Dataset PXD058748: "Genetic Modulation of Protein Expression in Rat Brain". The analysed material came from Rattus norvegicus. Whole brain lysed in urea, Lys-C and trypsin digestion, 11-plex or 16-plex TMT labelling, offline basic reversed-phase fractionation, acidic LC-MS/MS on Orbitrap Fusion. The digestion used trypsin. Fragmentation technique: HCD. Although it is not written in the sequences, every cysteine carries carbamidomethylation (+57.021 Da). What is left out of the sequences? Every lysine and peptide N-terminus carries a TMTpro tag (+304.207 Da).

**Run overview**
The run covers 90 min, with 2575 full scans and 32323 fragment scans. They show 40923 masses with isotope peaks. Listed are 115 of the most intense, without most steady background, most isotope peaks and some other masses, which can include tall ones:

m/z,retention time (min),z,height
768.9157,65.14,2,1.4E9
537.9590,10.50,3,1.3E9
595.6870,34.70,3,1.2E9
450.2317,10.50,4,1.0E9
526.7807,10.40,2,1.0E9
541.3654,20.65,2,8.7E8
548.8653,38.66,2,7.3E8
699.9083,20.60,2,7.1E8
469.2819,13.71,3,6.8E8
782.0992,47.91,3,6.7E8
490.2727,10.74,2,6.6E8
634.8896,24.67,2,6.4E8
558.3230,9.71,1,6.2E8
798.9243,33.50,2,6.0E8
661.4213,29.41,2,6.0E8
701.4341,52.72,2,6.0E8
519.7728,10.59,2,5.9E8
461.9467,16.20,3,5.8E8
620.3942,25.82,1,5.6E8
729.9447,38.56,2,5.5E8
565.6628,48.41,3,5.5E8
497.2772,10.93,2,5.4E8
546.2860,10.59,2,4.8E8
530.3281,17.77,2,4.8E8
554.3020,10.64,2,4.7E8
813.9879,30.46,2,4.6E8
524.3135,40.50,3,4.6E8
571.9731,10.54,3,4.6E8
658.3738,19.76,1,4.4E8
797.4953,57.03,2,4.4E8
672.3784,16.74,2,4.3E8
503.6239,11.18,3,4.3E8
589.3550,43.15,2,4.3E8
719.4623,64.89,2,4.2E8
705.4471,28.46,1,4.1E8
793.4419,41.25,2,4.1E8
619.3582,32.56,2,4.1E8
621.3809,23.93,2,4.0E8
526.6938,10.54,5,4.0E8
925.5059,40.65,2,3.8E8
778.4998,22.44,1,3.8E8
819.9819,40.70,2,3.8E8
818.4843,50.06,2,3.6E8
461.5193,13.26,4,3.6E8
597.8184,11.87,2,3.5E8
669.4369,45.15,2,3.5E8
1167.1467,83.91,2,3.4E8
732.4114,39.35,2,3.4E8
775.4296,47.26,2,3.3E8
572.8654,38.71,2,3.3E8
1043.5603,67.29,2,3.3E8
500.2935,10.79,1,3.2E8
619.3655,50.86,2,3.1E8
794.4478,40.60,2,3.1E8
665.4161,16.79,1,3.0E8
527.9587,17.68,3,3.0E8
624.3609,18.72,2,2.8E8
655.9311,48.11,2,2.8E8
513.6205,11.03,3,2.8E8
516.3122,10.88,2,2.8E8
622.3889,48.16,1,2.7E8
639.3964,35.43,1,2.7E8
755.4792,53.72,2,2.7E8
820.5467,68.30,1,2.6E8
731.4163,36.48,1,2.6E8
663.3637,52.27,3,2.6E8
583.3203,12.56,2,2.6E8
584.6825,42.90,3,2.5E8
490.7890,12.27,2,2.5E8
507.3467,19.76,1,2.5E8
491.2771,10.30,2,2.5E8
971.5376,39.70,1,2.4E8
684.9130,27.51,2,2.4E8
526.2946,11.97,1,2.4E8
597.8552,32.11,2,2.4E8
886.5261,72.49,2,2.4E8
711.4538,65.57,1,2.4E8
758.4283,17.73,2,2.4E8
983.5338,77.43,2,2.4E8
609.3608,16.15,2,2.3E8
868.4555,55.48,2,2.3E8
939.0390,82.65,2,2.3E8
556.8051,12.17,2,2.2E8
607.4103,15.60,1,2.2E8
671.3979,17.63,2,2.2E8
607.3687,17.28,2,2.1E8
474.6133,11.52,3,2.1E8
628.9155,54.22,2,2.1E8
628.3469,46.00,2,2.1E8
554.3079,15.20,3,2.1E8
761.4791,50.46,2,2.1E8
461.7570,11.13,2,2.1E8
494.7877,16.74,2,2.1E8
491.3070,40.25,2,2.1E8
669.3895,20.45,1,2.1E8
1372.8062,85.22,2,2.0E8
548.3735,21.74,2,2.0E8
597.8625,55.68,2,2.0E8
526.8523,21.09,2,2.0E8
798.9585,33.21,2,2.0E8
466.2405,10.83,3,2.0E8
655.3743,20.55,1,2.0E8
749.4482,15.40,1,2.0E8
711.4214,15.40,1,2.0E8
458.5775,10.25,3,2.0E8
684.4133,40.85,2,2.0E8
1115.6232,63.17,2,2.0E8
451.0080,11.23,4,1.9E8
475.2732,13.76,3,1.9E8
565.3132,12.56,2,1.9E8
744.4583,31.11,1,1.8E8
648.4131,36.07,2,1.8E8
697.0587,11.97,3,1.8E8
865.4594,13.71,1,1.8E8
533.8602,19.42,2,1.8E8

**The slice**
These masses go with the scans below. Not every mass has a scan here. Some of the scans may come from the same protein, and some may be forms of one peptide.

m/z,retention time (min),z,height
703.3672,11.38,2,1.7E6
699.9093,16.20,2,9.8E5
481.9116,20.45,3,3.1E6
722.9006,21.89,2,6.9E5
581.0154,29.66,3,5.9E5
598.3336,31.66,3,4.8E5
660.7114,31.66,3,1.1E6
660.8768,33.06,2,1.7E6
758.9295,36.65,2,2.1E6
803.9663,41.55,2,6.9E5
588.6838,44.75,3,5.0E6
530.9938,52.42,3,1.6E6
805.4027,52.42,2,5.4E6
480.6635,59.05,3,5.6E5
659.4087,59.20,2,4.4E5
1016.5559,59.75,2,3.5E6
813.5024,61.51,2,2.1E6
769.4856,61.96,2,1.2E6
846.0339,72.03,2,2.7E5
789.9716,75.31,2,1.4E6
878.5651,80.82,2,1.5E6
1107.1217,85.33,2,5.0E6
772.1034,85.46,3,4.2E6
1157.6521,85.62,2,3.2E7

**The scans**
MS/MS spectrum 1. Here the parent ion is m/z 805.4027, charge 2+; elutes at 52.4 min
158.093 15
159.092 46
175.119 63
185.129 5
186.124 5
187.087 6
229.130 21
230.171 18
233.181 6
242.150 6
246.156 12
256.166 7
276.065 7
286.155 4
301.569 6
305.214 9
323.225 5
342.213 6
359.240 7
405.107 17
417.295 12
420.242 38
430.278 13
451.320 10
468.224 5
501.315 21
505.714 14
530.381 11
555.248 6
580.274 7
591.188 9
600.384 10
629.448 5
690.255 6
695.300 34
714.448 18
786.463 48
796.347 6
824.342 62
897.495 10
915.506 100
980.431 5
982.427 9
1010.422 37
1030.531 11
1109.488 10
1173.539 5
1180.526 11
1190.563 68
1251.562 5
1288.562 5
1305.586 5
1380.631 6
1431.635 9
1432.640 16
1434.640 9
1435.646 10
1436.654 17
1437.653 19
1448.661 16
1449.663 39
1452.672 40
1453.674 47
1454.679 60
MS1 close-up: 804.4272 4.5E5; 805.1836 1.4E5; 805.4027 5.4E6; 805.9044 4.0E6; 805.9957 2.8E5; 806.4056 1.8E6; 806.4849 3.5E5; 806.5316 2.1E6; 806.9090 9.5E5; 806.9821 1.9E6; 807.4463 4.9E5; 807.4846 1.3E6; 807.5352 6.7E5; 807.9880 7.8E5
Top candidate: DCDEWVAAIAR, probability 99%
Source protein: Ras-specific guanine nucleotide-releasing factor 1 (Rasgrf1, P28818)
Annotation: y1 175.119 | y2 246.156 | y3 359.240 | y4 430.278 | y5 501.315 | y6 600.384 | y7 786.463 | y8 915.506 | y9 1030.531 | y10 1190.563 | b1 420.242 | b2 580.274 | b3 695.300 | b4 824.342 | b5 1010.422 | b6 1109.488 | b7 1180.526 | b8 1251.562 | y1-NH3 158.093 | y2-NH3 229.130 | y3-NH3 342.213 | y8-H2O 897.495 | y10-NH3 1173.539 | a4 796.347 | a5 982.427 | internal AI 185.129 | internal VAA 242.150 | internal AAI 256.166 | internal CD 276.065 | internal WV 286.155 | internal CDE 405.107 | internal CDEW 591.188 | imm(W) 159.092 | cleaved tag 305.214

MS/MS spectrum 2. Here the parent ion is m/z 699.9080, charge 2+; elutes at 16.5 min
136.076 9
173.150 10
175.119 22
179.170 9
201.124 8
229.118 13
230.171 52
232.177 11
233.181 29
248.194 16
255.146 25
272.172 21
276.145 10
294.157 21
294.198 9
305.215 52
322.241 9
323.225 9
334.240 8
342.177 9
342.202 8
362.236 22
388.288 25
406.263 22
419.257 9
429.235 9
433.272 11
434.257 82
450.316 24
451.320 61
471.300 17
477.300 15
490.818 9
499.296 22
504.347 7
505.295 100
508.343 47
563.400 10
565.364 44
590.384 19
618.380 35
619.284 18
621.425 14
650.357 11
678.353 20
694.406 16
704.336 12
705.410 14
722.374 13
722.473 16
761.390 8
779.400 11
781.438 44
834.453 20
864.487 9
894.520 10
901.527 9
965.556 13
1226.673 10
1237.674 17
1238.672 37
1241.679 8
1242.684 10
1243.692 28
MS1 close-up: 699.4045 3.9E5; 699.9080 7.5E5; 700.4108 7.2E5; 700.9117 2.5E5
Top candidate: EAISEGGK, probability 99%
Source protein: Biorientation of chromosomes in cell division 1-like 1 (Bod1l1, M0RC54)
Annotation: y1 451.320 | y2 508.343 | y3 565.364 | y4 694.406 | y5 781.438 | y6 894.520 | y7 965.556 | b1 434.257 | b2 505.295 | b3 618.380 | b4 705.410 | b5 834.453 | a1 406.263 | a2 477.300 | a3 590.384 | internal IS 201.124 | cleaved tag 305.215

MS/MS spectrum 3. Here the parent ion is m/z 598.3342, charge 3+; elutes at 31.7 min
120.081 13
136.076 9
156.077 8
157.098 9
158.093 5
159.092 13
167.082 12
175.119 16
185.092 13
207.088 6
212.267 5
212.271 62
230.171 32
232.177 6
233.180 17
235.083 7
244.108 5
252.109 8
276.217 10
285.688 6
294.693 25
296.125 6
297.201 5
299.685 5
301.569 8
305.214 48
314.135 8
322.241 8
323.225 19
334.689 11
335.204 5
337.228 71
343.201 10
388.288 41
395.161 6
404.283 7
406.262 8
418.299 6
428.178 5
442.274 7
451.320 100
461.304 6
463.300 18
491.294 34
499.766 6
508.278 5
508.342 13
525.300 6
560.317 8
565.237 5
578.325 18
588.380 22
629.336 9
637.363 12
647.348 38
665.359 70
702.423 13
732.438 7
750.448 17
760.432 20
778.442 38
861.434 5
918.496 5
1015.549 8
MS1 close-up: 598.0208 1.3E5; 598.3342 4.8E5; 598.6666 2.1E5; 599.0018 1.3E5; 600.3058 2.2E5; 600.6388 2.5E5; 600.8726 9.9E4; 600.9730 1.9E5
Top candidate: WSSLPSENHK, probability 99%
Source protein: Mitochondrial import receptor subunit TOM34 (Tomm34, Q3KRD5)
Annotation: y1 451.320 | y2 588.380 | y2++ 294.693 | y3 702.423 | y5 918.496 | y6 1015.549 | y6++ 508.278 | b1 491.294 | b2 578.325 | b3 665.359 | b4 778.442 | y3-NH3++ 343.201 | y6-NH3++ 499.766 | b2-H2O 560.317 | b3-H2O 647.348 | b4-H2O 760.432 | a1 463.300 | a3 637.363 | a4 750.448 | internal PS-CO 157.098 | internal PS-H2O 167.082 | internal PS 185.092 | internal NH 252.109 | internal PSE-H2O 296.125 | internal PSE 314.135 | internal PSEN 428.178 | internal PSENH 565.237 | imm(W) 159.092 | cleaved tag 305.214

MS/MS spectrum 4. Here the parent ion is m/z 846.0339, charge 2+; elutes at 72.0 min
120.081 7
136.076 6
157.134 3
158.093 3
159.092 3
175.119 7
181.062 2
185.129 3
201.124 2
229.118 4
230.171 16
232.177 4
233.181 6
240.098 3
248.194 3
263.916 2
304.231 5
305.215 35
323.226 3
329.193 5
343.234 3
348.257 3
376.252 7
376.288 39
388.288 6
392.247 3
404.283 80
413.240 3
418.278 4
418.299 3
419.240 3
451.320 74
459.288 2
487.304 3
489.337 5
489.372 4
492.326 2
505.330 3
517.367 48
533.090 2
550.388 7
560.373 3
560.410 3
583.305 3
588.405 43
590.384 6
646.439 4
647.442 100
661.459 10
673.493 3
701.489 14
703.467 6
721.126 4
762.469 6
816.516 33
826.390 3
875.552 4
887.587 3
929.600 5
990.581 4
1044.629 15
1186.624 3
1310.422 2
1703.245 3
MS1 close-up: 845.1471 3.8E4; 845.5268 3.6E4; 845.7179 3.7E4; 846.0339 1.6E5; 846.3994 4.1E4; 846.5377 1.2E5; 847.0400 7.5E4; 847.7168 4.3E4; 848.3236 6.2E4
Top candidate: VIAIDIDPVK, probability 99%
Source protein: Trimethylguanosine synthase (Tgs1, P85107)
Annotation: y1 451.320 | y2 550.388 | y3 647.442 | y4 762.469 | y5 875.552 | y6 990.581 | b1 404.283 | b2 517.367 | b3 588.405 | b4 701.489 | b5 816.516 | b6 929.600 | b7 1044.629 | a1 376.288 | a2 489.372 | a3 560.410 | a4 673.493 | internal IA-CO 157.134 | internal IA 185.129 | internal ID-CO 201.124 | internal ID 229.118 | internal IAID 413.240 | cleaved tag 305.215

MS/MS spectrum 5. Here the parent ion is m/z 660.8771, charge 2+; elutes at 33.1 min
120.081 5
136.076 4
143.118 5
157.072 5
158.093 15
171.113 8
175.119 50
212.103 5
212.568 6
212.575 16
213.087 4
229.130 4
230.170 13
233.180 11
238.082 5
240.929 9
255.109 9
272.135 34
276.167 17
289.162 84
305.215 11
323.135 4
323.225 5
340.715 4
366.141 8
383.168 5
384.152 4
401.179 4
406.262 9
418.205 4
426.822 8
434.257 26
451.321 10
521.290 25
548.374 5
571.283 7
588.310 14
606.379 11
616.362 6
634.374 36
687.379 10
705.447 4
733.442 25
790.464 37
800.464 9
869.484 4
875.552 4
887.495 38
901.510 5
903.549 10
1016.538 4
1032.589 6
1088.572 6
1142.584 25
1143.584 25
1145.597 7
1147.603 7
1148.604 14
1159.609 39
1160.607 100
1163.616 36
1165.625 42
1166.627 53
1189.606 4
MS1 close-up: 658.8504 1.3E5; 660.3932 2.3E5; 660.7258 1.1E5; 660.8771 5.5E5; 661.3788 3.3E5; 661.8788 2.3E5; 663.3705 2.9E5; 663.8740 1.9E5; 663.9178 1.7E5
Top candidate: ESLVGLENR, probability 99%
Source protein: Protocadherin Fat 2 (Fat2, O88277)
Annotation: y1 175.119 | y2 289.162 | y3 418.205 | y5 588.310 | y6 687.379 | y7 800.464 | y8 887.495 | b1 434.257 | b2 521.290 | b3 634.374 | b4 733.442 | b5 790.464 | b6 903.549 | b7 1032.589 | y1-NH3 158.093 | y2-NH3 272.135 | y3-NH3 401.179 | y5-NH3 571.283 | y8-H2O 869.484 | b3-H2O 616.362 | a1 406.262 | a3 606.379 | a4 705.447 | a6 875.552 | internal GL-CO 143.118 | internal GL 171.113 | cleaved tag 305.215

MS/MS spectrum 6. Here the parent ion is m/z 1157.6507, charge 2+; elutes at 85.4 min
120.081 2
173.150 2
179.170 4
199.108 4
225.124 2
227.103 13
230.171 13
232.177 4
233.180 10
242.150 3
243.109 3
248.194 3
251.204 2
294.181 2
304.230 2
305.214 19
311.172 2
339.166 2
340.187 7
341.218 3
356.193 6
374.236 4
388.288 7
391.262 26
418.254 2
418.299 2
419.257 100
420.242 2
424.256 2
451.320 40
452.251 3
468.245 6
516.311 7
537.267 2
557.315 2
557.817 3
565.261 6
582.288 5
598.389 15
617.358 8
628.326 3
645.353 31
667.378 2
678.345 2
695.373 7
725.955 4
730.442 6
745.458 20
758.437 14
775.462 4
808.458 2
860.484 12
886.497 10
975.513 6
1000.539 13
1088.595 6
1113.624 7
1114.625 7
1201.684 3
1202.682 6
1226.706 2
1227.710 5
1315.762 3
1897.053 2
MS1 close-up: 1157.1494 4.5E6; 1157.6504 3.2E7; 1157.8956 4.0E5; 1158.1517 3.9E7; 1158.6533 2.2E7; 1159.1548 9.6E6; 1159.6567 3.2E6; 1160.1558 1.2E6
Top candidate: NPELQNLLLDDFFK, probability 99%
Source protein: 6-phosphogluconate dehydrogenase, decarboxylating (Pgd, P85968)
Annotation: y1 451.320 | y2 598.389 | y3 745.458 | y4 860.484 | y5 975.513 | y6 1088.595 | y7 1201.684 | b1 419.257 | b2 516.311 | b3 645.353 | b4 758.437 | b5 886.497 | b6 1000.539 | b7 1113.624 | b8 1226.706 | b3-NH3 628.326 | a1 391.262 | a3 617.358 | a4 730.442 | internal PE-CO 199.108 | internal PE 227.103 | internal LQ 242.150 | internal QN 243.109 | internal PEL 340.187 | internal NLL 341.218 | internal LQN 356.193 | internal PELQ 468.245 | internal PELQN 582.288 | internal PELQNL 695.373 | imm(F) 120.081 | cleaved tag 305.214 | b7 isotope 1114.625

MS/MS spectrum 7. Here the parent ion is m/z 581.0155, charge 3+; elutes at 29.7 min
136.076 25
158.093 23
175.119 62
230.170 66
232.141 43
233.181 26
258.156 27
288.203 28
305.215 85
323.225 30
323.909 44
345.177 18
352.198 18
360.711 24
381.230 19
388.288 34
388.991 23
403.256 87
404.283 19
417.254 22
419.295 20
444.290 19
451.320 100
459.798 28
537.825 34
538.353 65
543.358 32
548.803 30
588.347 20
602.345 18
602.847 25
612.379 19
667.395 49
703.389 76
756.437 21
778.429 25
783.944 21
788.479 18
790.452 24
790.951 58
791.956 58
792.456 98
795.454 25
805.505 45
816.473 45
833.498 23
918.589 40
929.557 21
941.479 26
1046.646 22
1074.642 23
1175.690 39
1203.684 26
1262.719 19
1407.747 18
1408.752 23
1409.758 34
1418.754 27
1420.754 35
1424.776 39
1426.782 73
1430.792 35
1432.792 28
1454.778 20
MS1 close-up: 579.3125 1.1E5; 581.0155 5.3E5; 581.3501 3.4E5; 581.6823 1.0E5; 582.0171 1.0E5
Top candidate: RVCLIQESK, probability 99%
Source protein: Splicing factor, arginine/serine-rich 14 (Predicted) (Sugp2, A6KA71)
Annotation: y1 451.320 | y2 538.353 | y3 667.395 | y4 795.454 | b3++ 360.711 | b4 833.498 | b4++ 417.254 | b6 1074.642 | b6++ 537.825 | b7 1203.684 | b7++ 602.345 | y4-NH3 778.429 | y8-H2O 1262.719 | b2-NH3 543.358 | b3-NH3 703.389 | b3-NH3++ 352.198 | b4-NH3 816.473 | b5-NH3 929.557 | a4 805.505 | a6 1046.646 | a7 1175.690 | cleaved tag 305.215 | b7++ isotope 602.847

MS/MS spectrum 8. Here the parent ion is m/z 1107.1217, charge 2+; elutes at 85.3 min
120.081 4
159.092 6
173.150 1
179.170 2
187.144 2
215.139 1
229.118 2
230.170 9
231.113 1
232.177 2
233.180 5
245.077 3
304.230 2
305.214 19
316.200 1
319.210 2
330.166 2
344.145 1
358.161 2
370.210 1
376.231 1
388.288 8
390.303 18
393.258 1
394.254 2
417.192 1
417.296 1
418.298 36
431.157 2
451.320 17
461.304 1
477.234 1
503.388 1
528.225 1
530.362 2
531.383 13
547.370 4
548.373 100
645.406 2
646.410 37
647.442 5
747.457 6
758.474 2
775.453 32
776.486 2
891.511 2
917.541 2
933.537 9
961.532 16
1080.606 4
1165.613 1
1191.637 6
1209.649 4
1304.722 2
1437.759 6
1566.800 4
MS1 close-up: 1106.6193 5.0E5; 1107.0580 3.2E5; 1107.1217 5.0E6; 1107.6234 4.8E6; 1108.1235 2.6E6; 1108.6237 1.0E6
Top candidate: LLDEWFTLDEVPK, probability 99%
Source protein: Extended synaptotagmin 2 (Esyt2, A0ABK0L8J3)
Annotation: y1 451.320 | y2 548.373 | y3 647.442 | y4 776.486 | y5 891.511 | b1 418.298 | b2 531.383 | b3 646.410 | b4 775.453 | b5 961.532 | b7 1209.649 | b9 1437.759 | b10 1566.800 | y2-H2O 530.362 | y4-H2O 758.474 | b7-H2O 1191.637 | b8-H2O 1304.722 | a1 390.303 | a2 503.388 | a4 747.457 | a5 933.537 | internal TL-CO 187.144 | internal TL 215.139 | internal LD 229.118 | internal DE 245.077 | internal TLD 330.166 | internal DEV 344.145 | internal LDE 358.161 | internal DEW 431.157 | internal FTLD 477.234 | imm(F) 120.081 | imm(W) 159.092 | cleaved tag 305.214

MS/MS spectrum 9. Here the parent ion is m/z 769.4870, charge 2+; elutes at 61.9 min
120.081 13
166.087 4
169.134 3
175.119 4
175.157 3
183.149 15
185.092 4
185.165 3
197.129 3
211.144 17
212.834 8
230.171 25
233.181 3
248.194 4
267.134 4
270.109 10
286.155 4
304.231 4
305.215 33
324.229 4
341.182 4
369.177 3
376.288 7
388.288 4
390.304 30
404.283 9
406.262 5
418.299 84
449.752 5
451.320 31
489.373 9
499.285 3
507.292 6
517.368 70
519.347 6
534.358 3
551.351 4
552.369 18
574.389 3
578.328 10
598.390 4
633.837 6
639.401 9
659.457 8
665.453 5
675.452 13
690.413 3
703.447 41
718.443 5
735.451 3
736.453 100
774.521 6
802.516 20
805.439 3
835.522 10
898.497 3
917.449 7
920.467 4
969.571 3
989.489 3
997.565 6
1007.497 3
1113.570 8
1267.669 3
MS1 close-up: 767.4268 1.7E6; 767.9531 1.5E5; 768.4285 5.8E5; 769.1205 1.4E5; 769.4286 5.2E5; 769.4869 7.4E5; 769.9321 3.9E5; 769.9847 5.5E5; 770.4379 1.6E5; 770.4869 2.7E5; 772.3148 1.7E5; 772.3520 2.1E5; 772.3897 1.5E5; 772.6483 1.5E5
Top candidate: LVWVPSTK, probability 95%
Source protein: Myosin-9 (Myh9, Q62812)
Annotation: y1 451.320 | y2 552.369 | y3 639.401 | y4 736.453 | y5 835.522 | b1 418.299 | b2 517.368 | b3 703.447 | b4 802.516 | y2-H2O 534.358 | y4-H2O 718.443 | a1 390.304 | a2 489.373 | a3 675.452 | a4 774.521 | internal VP-CO 169.134 | internal PS 185.092 | internal VP 197.129 | internal VW 286.155 | cleaved tag 305.215

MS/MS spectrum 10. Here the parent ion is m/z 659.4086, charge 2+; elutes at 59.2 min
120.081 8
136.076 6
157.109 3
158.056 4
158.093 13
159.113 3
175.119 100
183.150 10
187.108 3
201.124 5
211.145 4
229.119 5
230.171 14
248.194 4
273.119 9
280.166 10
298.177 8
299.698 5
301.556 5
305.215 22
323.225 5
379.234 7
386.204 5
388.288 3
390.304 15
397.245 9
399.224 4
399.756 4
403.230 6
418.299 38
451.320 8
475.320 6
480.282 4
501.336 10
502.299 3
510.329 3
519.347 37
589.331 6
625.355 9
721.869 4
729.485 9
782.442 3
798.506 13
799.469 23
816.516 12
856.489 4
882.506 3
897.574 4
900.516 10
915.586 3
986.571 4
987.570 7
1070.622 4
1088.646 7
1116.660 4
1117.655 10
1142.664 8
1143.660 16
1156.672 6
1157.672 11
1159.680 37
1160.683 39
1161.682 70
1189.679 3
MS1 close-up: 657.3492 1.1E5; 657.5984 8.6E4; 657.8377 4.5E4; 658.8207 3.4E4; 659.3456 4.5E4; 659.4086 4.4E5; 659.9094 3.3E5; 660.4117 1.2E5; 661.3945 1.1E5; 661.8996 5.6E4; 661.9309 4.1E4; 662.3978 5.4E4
Top candidate: LTPISVLDR, probability 99%
Source protein: ATP-dependent RNA helicase SUPV3L1, mitochondrial (Supv3l1, Q5EBA1)
Annotation: y1 175.119 | y3 403.230 | y4 502.299 | y5 589.331 | y7 799.469 | y8 900.516 | b1 418.299 | b2 519.347 | b4 729.485 | b5 816.516 | b6 915.586 | y1-H2O 157.109 | y1-NH3 158.093 | y2-NH3 273.119 | y3-NH3 386.204 | y7-NH3 782.442 | y8-H2O 882.506 | b2-H2O 501.336 | b5-H2O 798.506 | b6-H2O 897.574 | a1 390.304 | internal SV-CO 159.113 | internal PI-CO 183.150 | internal SV 187.108 | internal IS 201.124 | internal PI 211.145 | internal LD 229.119 | internal PIS-H2O 280.166 | internal PIS 298.177 | internal PISV 397.245 | internal TPIS 399.224 | internal PISVL 510.329 | internal PISVLD 625.355 | cleaved tag 305.215

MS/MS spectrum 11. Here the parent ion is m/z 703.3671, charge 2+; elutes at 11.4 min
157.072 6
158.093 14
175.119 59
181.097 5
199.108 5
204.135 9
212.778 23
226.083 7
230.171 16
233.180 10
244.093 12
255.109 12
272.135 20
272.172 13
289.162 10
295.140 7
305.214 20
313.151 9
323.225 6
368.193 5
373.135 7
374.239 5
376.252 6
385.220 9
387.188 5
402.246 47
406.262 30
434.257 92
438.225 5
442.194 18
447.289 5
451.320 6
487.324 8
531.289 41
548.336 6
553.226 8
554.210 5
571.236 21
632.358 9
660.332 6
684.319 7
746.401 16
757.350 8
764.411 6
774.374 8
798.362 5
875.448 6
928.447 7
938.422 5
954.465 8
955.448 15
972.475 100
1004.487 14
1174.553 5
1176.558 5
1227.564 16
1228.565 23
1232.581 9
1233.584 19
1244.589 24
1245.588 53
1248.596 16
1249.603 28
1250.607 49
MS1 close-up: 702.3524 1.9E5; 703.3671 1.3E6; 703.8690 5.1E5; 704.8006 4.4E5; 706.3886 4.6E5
Top candidate: EPTNEELNR, probability 99%
Source protein: Nucleolar protein 6 (Nol6, A0A0G2QC27)
Annotation: y1 175.119 | y2 289.162 | y3 402.246 | y4 531.289 | y5 660.332 | y6 774.374 | y8 972.475 | b1 434.257 | b3 632.358 | b4 746.401 | b5 875.448 | b6 1004.487 | y1-NH3 158.093 | y2-NH3 272.135 | y3-NH3 385.220 | y6-NH3 757.350 | y8-H2O 954.465 | y8-NH3 955.448 | a1 406.262 | internal PT-H2O 181.097 | internal PT 199.108 | internal NE-H2O 226.083 | internal NE 244.093 | internal PTN-H2O 295.140 | internal PTN 313.151 | internal NEE 373.135 | internal PTNE 442.194 | internal PTNEE 571.236 | internal PTNEEL 684.319 | cleaved tag 305.214

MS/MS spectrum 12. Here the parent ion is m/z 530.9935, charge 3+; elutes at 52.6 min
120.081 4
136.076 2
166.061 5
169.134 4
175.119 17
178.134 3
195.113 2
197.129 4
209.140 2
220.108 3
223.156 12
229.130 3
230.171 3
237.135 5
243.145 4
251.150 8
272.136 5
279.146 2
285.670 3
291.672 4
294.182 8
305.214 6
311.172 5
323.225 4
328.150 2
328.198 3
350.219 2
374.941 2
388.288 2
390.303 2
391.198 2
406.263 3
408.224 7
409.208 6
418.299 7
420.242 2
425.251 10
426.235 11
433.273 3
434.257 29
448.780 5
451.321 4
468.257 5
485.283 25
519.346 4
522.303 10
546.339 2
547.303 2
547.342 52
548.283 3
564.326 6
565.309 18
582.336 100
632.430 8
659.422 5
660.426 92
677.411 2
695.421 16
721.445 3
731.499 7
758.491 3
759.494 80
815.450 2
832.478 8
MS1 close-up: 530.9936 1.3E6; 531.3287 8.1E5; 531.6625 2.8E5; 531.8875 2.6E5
Top candidate: ELLVHLPPVNR, probability 99%
Source protein: Arf-GAP with Rho-GAP domain, ANK repeat and PH domain-containing protein 1 (Arap1, A0A8I6AQA1)
Annotation: y1 175.119 | y4 485.283 | y4++ 243.145 | y5 582.336 | y5++ 291.672 | y6 695.421 | y7 832.478 | b1 434.257 | b2 547.342 | b3 660.426 | b4 759.494 | b5++ 448.780 | y2-NH3 272.136 | y4-NH3 468.257 | y5-NH3 565.309 | y7-NH3 815.450 | a1 406.263 | a2 519.346 | a3 632.430 | a4 731.499 | internal PV-CO 169.134 | internal PP 195.113 | internal PV 197.129 | internal VH-CO 209.140 | internal HL-CO 223.156 | internal VH 237.135 | internal HL 251.150 | internal PPV 294.182 | internal PVN 311.172 | internal LVH 350.219 | internal PPVN 408.224 | cleaved tag 305.214

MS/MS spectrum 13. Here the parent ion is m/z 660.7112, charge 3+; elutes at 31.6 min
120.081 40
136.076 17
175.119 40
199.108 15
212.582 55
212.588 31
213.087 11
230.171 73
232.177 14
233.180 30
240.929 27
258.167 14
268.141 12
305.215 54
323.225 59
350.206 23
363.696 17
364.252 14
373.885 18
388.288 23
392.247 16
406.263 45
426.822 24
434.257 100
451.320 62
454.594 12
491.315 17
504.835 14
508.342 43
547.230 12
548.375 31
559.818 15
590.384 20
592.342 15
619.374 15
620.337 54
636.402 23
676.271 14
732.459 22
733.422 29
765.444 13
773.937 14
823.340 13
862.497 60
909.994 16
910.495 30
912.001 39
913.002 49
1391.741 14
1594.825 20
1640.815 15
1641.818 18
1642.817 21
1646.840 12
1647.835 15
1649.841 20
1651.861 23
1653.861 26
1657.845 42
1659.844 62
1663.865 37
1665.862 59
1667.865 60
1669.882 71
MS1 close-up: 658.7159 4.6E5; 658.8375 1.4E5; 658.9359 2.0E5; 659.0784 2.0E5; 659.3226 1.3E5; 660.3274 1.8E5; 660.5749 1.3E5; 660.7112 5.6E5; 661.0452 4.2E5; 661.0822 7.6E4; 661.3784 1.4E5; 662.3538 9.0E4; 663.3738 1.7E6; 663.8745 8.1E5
Top candidate: EWLTQRPEQGK, probability 99%
Source protein: ATP-dependent RNA helicase SUPV3L1, mitochondrial (Supv3l1, Q5EBA1)
Annotation: y1 451.320 | y2 508.342 | y3 636.402 | y4 765.444 | y5 862.497 | y10++ 773.937 | b1 434.257 | b2 620.337 | b3 733.422 | b6++ 559.818 | y2-NH3 491.315 | y3-NH3 619.374 | a1 406.263 | a2 592.342 | cleaved tag 305.215

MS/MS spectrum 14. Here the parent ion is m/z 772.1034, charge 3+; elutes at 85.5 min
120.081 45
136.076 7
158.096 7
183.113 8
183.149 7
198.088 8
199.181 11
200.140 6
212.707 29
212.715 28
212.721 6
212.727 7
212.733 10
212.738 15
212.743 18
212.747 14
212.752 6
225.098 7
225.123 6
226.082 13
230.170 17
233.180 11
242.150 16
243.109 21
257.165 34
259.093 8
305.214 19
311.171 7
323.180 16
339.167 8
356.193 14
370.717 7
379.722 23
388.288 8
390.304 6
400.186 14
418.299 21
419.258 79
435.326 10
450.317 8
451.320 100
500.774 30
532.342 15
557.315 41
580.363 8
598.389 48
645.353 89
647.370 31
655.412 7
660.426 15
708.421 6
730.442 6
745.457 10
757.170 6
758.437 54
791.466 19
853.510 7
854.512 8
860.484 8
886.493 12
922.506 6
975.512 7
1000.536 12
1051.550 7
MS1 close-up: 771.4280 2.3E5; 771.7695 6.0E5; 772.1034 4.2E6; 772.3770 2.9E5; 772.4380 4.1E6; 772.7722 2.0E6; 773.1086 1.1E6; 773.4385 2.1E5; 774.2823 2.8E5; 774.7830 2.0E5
Same neutral mass as scan 6, at another charge and at about the same time. Shared peaks include scan 6's b4, b5, b6, y1, y2, y3, y4 and y5.
Top candidate: NPELQNLLLDDFFK, probability 99%
Source protein: 6-phosphogluconate dehydrogenase, decarboxylating (Pgd, P85968)
Annotation: y1 451.320 | y2 598.389 | y3 745.457 | y4 860.484 | y5 975.512 | b1 419.258 | b3 645.353 | b4 758.437 | b5 886.493 | b6 1000.536 | a4 730.442 | internal LQ 242.150 | internal QN 243.109 | internal LQN 356.193 | imm(F) 120.081 | cleaved tag 305.214

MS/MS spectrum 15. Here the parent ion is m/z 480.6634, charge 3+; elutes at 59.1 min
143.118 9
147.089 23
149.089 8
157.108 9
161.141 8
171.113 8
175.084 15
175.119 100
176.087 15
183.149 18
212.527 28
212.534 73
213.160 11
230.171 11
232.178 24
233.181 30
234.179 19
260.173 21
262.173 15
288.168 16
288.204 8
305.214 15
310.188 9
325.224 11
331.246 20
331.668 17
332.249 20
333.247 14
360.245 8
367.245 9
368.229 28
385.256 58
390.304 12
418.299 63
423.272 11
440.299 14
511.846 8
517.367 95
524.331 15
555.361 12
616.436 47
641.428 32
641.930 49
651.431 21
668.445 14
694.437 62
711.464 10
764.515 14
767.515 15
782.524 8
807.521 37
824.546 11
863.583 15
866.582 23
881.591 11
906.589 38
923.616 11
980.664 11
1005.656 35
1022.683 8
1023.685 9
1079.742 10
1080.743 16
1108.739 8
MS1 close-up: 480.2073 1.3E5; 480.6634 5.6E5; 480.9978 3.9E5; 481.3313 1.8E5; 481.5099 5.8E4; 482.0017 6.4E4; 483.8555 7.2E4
Top candidate: LVVLGIRPIR, probability 99%
Source protein: Regulator of nonsense transcripts 1 (Upf1, A0A0U1RS25)
Annotation: y1 175.119 | y2 288.204 | y3 385.256 | y6 711.464 | y7 824.546 | y8 923.616 | y9 1022.683 | y9++ 511.846 | b1 418.299 | b2 517.367 | b3 616.436 | y1-H2O 157.108 | y3-H2O 367.245 | y3-NH3 368.229 | y4-NH3 524.331 | y6-NH3 694.437 | y7-NH3 807.521 | y8-NH3 906.589 | y9-NH3 1005.656 | a1 390.304 | internal LG-CO 143.118 | internal LG 171.113 | internal VL 213.160 | internal LGIR 440.299 | cleaved tag 305.214 | y9 isotope 1023.685

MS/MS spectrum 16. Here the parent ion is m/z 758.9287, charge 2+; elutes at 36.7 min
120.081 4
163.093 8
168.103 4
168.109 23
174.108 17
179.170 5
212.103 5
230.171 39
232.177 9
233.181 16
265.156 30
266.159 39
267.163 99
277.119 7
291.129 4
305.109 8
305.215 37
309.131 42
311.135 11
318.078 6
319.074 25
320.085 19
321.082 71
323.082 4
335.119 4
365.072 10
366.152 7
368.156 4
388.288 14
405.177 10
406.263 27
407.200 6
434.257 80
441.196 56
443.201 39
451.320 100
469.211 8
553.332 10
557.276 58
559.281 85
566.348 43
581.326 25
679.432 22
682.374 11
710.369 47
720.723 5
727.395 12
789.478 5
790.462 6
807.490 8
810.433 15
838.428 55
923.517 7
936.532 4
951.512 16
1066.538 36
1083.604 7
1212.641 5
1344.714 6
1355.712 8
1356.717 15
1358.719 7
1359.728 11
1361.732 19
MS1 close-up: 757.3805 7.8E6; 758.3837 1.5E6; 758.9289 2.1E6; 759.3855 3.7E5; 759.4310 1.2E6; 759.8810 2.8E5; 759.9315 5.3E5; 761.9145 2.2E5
Top candidate: EFEQIDK, probability 99%
Source protein: Tyrosine-protein phosphatase non-receptor type 1 (Ptpn1, P20417)
Annotation: y1 451.320 | y2 566.348 | y3 679.432 | y4 807.490 | y5 936.532 | y6 1083.604 | b1 434.257 | b2 581.326 | b3 710.369 | b4 838.428 | b5 951.512 | b6 1066.538 | y4-H2O 789.478 | y4-NH3 790.462 | a1 406.263 | a2 553.332 | a3 682.374 | a4 810.433 | a5 923.517 | internal FEQ 405.177 | imm(F) 120.081 | cleaved tag 305.215

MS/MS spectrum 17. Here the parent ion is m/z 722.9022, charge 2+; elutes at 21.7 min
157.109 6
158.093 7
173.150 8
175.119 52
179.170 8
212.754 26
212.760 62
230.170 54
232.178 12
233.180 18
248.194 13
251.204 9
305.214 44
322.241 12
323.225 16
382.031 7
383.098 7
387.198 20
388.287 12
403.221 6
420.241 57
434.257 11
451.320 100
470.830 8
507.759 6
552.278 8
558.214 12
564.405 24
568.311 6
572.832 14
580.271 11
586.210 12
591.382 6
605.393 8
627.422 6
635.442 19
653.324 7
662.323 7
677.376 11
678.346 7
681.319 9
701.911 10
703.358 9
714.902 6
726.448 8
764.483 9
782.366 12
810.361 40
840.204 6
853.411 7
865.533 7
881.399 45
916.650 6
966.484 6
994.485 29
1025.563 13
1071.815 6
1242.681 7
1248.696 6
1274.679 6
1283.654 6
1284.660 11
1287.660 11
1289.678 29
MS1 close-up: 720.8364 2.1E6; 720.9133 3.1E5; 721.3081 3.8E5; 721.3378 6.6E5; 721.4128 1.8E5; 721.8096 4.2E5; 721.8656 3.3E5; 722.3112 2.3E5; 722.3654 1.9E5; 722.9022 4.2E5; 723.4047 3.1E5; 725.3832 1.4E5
Top candidate: DCTEALK, probability 99%
Source protein: Mitochondrial import receptor subunit TOM34 (Tomm34, Q3KRD5)
Annotation: y1 451.320 | y2 564.405 | y3 635.442 | y4 764.483 | y5 865.533 | y6 1025.563 | b1 420.241 | b2 580.271 | b3 681.319 | b4 810.361 | b5 881.399 | b6 994.485 | a2 552.278 | a3 653.324 | a4 782.366 | a5 853.411 | a6 966.484 | cleaved tag 305.214

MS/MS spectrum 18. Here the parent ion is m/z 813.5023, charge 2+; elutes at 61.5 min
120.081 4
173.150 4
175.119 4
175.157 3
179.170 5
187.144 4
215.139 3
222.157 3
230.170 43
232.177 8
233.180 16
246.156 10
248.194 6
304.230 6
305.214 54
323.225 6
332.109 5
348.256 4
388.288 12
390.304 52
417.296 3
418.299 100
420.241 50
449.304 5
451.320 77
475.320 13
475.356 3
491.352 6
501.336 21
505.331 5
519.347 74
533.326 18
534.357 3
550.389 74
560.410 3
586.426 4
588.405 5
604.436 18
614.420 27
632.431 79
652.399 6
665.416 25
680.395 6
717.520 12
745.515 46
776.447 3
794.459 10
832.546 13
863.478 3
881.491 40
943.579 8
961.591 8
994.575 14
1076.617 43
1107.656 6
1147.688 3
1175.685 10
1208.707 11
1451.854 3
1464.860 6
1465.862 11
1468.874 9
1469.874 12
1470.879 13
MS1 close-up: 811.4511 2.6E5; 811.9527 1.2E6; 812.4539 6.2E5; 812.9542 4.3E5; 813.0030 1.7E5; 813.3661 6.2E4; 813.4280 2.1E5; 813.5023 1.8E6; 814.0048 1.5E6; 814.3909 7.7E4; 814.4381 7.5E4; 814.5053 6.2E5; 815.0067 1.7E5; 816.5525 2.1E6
Top candidate: LTLISEDVK, probability 99%
Source protein: Tyrosine-protein phosphatase non-receptor type 1 (Ptpn1, P20417)
Annotation: y1 451.320 | y2 550.389 | y3 665.416 | y4 794.459 | y5 881.491 | y6 994.575 | y7 1107.656 | y8 1208.707 | b1 418.299 | b2 519.347 | b3 632.431 | b4 745.515 | b5 832.546 | b6 961.591 | b7 1076.617 | b8 1175.685 | y4-H2O 776.447 | y5-H2O 863.478 | b2-H2O 501.336 | b3-H2O 614.420 | b6-H2O 943.579 | a1 390.304 | a2 491.352 | a3 604.436 | a4 717.520 | a8 1147.688 | internal TL-CO 187.144 | internal TL 215.139 | internal SED 332.109 | cleaved tag 305.214

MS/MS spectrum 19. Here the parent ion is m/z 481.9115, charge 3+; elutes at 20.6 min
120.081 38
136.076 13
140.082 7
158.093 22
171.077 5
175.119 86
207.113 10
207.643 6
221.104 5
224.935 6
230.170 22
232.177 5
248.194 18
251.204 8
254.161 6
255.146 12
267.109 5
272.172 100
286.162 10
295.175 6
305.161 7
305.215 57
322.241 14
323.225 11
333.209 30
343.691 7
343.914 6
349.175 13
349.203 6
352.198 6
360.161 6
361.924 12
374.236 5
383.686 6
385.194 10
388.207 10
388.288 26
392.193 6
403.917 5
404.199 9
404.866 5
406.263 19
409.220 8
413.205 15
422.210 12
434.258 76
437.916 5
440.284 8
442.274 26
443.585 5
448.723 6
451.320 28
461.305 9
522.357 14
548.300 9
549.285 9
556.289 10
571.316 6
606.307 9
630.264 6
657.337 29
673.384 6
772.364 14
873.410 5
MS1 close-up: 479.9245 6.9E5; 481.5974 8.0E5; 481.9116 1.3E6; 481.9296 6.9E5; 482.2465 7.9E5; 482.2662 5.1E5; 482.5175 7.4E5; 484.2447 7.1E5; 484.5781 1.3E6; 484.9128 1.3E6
Top candidate: EHTDTFSFR, probability 99%
Source protein: Prostaglandin F2 receptor negative regulator (Ptgfrn, Q62786)
Annotation: y1 175.119 | y3 409.220 | y4 556.289 | y5 657.337 | y6 772.364 | y7 873.410 | b1 434.258 | b2 571.316 | b2++ 286.162 | y1-NH3 158.093 | y2-NH3 305.161 | y3-NH3 392.193 | b4-H2O++ 385.194 | a1 406.263 | imm(F) 120.081 | cleaved tag 305.215

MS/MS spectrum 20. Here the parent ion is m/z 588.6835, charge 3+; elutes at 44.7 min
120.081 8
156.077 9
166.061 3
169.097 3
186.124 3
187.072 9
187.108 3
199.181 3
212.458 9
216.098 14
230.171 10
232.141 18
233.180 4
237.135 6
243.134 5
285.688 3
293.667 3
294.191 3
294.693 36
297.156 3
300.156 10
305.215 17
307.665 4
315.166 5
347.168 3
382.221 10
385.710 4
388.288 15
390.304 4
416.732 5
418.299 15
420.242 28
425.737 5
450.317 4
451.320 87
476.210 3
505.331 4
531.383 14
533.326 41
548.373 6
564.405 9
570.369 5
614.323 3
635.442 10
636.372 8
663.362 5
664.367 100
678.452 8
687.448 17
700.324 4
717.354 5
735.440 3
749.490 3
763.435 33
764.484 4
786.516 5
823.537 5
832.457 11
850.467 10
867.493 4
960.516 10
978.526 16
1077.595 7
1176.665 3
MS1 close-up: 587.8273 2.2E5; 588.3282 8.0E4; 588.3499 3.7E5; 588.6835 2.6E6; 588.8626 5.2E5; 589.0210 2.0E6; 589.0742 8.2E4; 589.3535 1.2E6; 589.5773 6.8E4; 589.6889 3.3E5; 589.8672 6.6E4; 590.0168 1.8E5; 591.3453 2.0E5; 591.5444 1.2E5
Top candidate: DLMVSQVVHK, probability 99%
Source protein: Serine protease inhibitor A3N (Serpina3n, P09006)
Annotation: y1 451.320 | y2++ 294.693 | y3 687.448 | y4 786.516 | b1 420.242 | b2 533.326 | b3 664.367 | b4 763.435 | b5 850.467 | b6 978.526 | b7 1077.595 | b8 1176.665 | y2-H2O 570.369 | b5-H2O 832.457 | b6-H2O 960.516 | a2 505.331 | a3 636.372 | a4 735.440 | internal VS-H2O 169.097 | internal VS 187.108 | internal SQ 216.098 | internal VH 237.135 | internal VSQ-H2O 297.156 | internal VSQ 315.166 | cleaved tag 305.215

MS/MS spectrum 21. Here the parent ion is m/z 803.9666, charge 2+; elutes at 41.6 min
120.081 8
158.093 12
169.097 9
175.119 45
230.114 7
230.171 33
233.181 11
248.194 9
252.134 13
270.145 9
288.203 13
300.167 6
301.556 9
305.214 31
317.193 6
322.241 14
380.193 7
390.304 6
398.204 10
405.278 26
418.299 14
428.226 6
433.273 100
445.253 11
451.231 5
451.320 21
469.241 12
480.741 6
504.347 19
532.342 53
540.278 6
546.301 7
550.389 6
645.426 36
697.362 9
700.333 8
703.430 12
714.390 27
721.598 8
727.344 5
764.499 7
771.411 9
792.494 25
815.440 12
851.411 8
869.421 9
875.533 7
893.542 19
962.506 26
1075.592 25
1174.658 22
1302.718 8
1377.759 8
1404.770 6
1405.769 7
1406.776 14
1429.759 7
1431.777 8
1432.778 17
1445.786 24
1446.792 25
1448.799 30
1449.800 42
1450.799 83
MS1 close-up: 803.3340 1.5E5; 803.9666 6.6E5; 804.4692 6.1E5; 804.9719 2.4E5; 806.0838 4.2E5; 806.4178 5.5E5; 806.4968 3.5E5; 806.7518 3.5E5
Top candidate: QVLFTPATQAAR, probability 99%
Source protein: E3 ubiquitin-protein ligase UBR4 (Ubr4, Q2TL32)
Annotation: y1 175.119 | y3 317.193 | y4 445.253 | y5 546.301 | y7 714.390 | y8 815.440 | y9 962.506 | y10 1075.592 | y11 1174.658 | b1 433.273 | b2 532.342 | b3 645.426 | b4 792.494 | b5 893.542 | y1-NH3 158.093 | y3-NH3 300.167 | y4-NH3 428.226 | y7-NH3 697.362 | b5-H2O 875.533 | a1 405.278 | a2 504.347 | a4 764.499 | internal PA 169.097 | internal TQ 230.114 | internal TPA-H2O 252.134 | internal TPA 270.145 | internal PATQ 398.204 | internal PATQA 469.241 | internal PATQAA 540.278 | imm(F) 120.081 | cleaved tag 305.214

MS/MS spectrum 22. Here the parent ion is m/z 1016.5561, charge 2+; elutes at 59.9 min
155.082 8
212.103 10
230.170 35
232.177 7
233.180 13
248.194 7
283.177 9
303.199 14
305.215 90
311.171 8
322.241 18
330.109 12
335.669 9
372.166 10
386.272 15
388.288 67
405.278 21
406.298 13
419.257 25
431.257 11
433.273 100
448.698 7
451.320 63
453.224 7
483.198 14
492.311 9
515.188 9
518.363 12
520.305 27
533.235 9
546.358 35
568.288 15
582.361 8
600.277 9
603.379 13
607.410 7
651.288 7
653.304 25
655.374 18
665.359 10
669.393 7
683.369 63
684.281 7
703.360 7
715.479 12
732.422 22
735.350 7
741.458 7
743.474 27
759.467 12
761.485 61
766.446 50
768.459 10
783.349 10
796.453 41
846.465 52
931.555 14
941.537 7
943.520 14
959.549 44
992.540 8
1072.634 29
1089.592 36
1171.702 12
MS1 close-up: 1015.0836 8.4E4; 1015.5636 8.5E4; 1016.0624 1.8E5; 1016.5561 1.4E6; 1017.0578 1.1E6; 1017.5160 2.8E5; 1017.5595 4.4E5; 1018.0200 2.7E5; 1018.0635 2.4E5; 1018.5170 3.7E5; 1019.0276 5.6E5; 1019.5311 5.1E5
Top candidate: NTYIFPPEPSMK, probability 99%
Source protein: Methylmalonyl-CoA mutase, mitochondrial (Mmut, D3ZKG1)
Annotation: y1 451.320 | y2 582.361 | y3 669.393 | y4 766.446 | y6 992.540 | y7 1089.592 | b1 419.257 | b2 520.305 | b3 683.369 | b4 796.453 | b5 943.520 | b3-H2O 665.359 | a2 492.311 | a3 655.374 | a4 768.459 | cleaved tag 305.215

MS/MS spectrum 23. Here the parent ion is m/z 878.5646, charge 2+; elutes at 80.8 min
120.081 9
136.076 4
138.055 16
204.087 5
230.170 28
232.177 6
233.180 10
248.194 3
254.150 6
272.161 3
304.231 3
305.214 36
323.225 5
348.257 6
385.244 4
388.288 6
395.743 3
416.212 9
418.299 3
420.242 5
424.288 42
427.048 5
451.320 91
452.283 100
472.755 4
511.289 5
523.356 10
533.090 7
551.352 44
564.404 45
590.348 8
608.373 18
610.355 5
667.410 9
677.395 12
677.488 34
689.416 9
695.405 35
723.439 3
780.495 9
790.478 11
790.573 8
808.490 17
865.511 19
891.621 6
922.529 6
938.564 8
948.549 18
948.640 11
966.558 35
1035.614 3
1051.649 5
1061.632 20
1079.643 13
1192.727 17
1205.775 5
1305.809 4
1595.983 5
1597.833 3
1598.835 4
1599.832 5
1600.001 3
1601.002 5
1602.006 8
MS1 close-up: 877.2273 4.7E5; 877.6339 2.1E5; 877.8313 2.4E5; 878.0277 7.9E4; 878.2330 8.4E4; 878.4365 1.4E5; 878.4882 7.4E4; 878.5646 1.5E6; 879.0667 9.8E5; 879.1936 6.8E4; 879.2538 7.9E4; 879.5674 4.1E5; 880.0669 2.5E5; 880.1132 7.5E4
Top candidate: FVGSLGTIIIK, probability 99%
Source protein: Myotubularin-related protein 9 (Mtmr9, A6K6G4)
Annotation: y1 451.320 | y2 564.404 | y3 677.488 | y4 790.573 | y5 891.621 | y6 948.640 | y9 1205.775 | b1 452.283 | b2 551.352 | b3 608.373 | b4 695.405 | b5 808.490 | b6 865.511 | b7 966.558 | b8 1079.643 | b9 1192.727 | b10 1305.809 | b4-H2O 677.395 | b5-H2O 790.478 | b7-H2O 948.549 | b8-H2O 1061.632 | a1 424.288 | a2 523.356 | a4 667.410 | a5 780.495 | a7 938.564 | a8 1051.649 | internal LGT-H2O 254.150 | internal LGT 272.161 | internal LGTI 385.244 | imm(F) 120.081 | cleaved tag 305.214

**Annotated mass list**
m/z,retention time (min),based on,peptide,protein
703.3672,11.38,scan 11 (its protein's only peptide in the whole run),EPTNEELNR,Nol6 (rests on one peptide)
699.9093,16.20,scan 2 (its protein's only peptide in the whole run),EAISEGGK,Bod1l1 (rests on one peptide)
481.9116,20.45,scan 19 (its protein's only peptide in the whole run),EHTDTFSFR,Ptgfrn (rests on one peptide)
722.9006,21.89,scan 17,DCTEALK,Tomm34
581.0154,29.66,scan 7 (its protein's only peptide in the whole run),RVCLIQESK,Sugp2 (rests on one peptide)
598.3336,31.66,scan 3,WSSLPSENHK,Tomm34
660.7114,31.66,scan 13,EWLTQRPEQGK,Supv3l1
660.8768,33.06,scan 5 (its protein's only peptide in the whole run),ESLVGLENR,Fat2 (rests on one peptide)
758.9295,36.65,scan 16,EFEQIDK,Ptpn1
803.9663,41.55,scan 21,QVLFTPATQAAR,Ubr4
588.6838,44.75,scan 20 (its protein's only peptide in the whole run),DLMVSQVVHK,Serpina3n (rests on one peptide)
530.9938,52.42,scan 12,ELLVHLPPVNR,Arap1
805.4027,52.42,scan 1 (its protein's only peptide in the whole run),DCDEWVAAIAR,Rasgrf1 (rests on one peptide)
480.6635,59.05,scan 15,LVVLGIRPIR,Upf1
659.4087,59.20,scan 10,LTPISVLDR,Supv3l1
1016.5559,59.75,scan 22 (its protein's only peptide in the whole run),NTYIFPPEPSMK,Mmut (rests on one peptide)
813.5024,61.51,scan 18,LTLISEDVK,Ptpn1
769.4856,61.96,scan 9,LVWVPSTK,Myh9
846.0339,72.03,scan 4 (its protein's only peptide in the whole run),VIAIDIDPVK,Tgs1 (rests on one peptide)
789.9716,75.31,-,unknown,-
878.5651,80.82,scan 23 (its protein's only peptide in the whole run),FVGSLGTIIIK,Mtmr9 (rests on one peptide)
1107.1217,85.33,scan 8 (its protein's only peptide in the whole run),LLDEWFTLDEVPK,Esyt2 (rests on one peptide)
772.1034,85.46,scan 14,NPELQNLLLDDFFK,Pgd
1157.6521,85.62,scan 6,NPELQNLLLDDFFK,Pgd

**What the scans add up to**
- Scans 3 and 17: 2 peptides of Mitochondrial import receptor subunit TOM34 (Tomm34, Q3KRD5). These scans cover residues 158-167 and 249-255 of its 309 residues.
- Scans 10 and 13: 2 peptides of ATP-dependent RNA helicase SUPV3L1, mitochondrial (Supv3l1, Q5EBA1). These scans cover residues 348-356 and 751-761 of its 776 residues.
- Scans 16 and 18: 2 peptides of Tyrosine-protein phosphatase non-receptor type 1 (Ptpn1, P20417). These scans cover residues 6-12 and 142-150 of its 432 residues.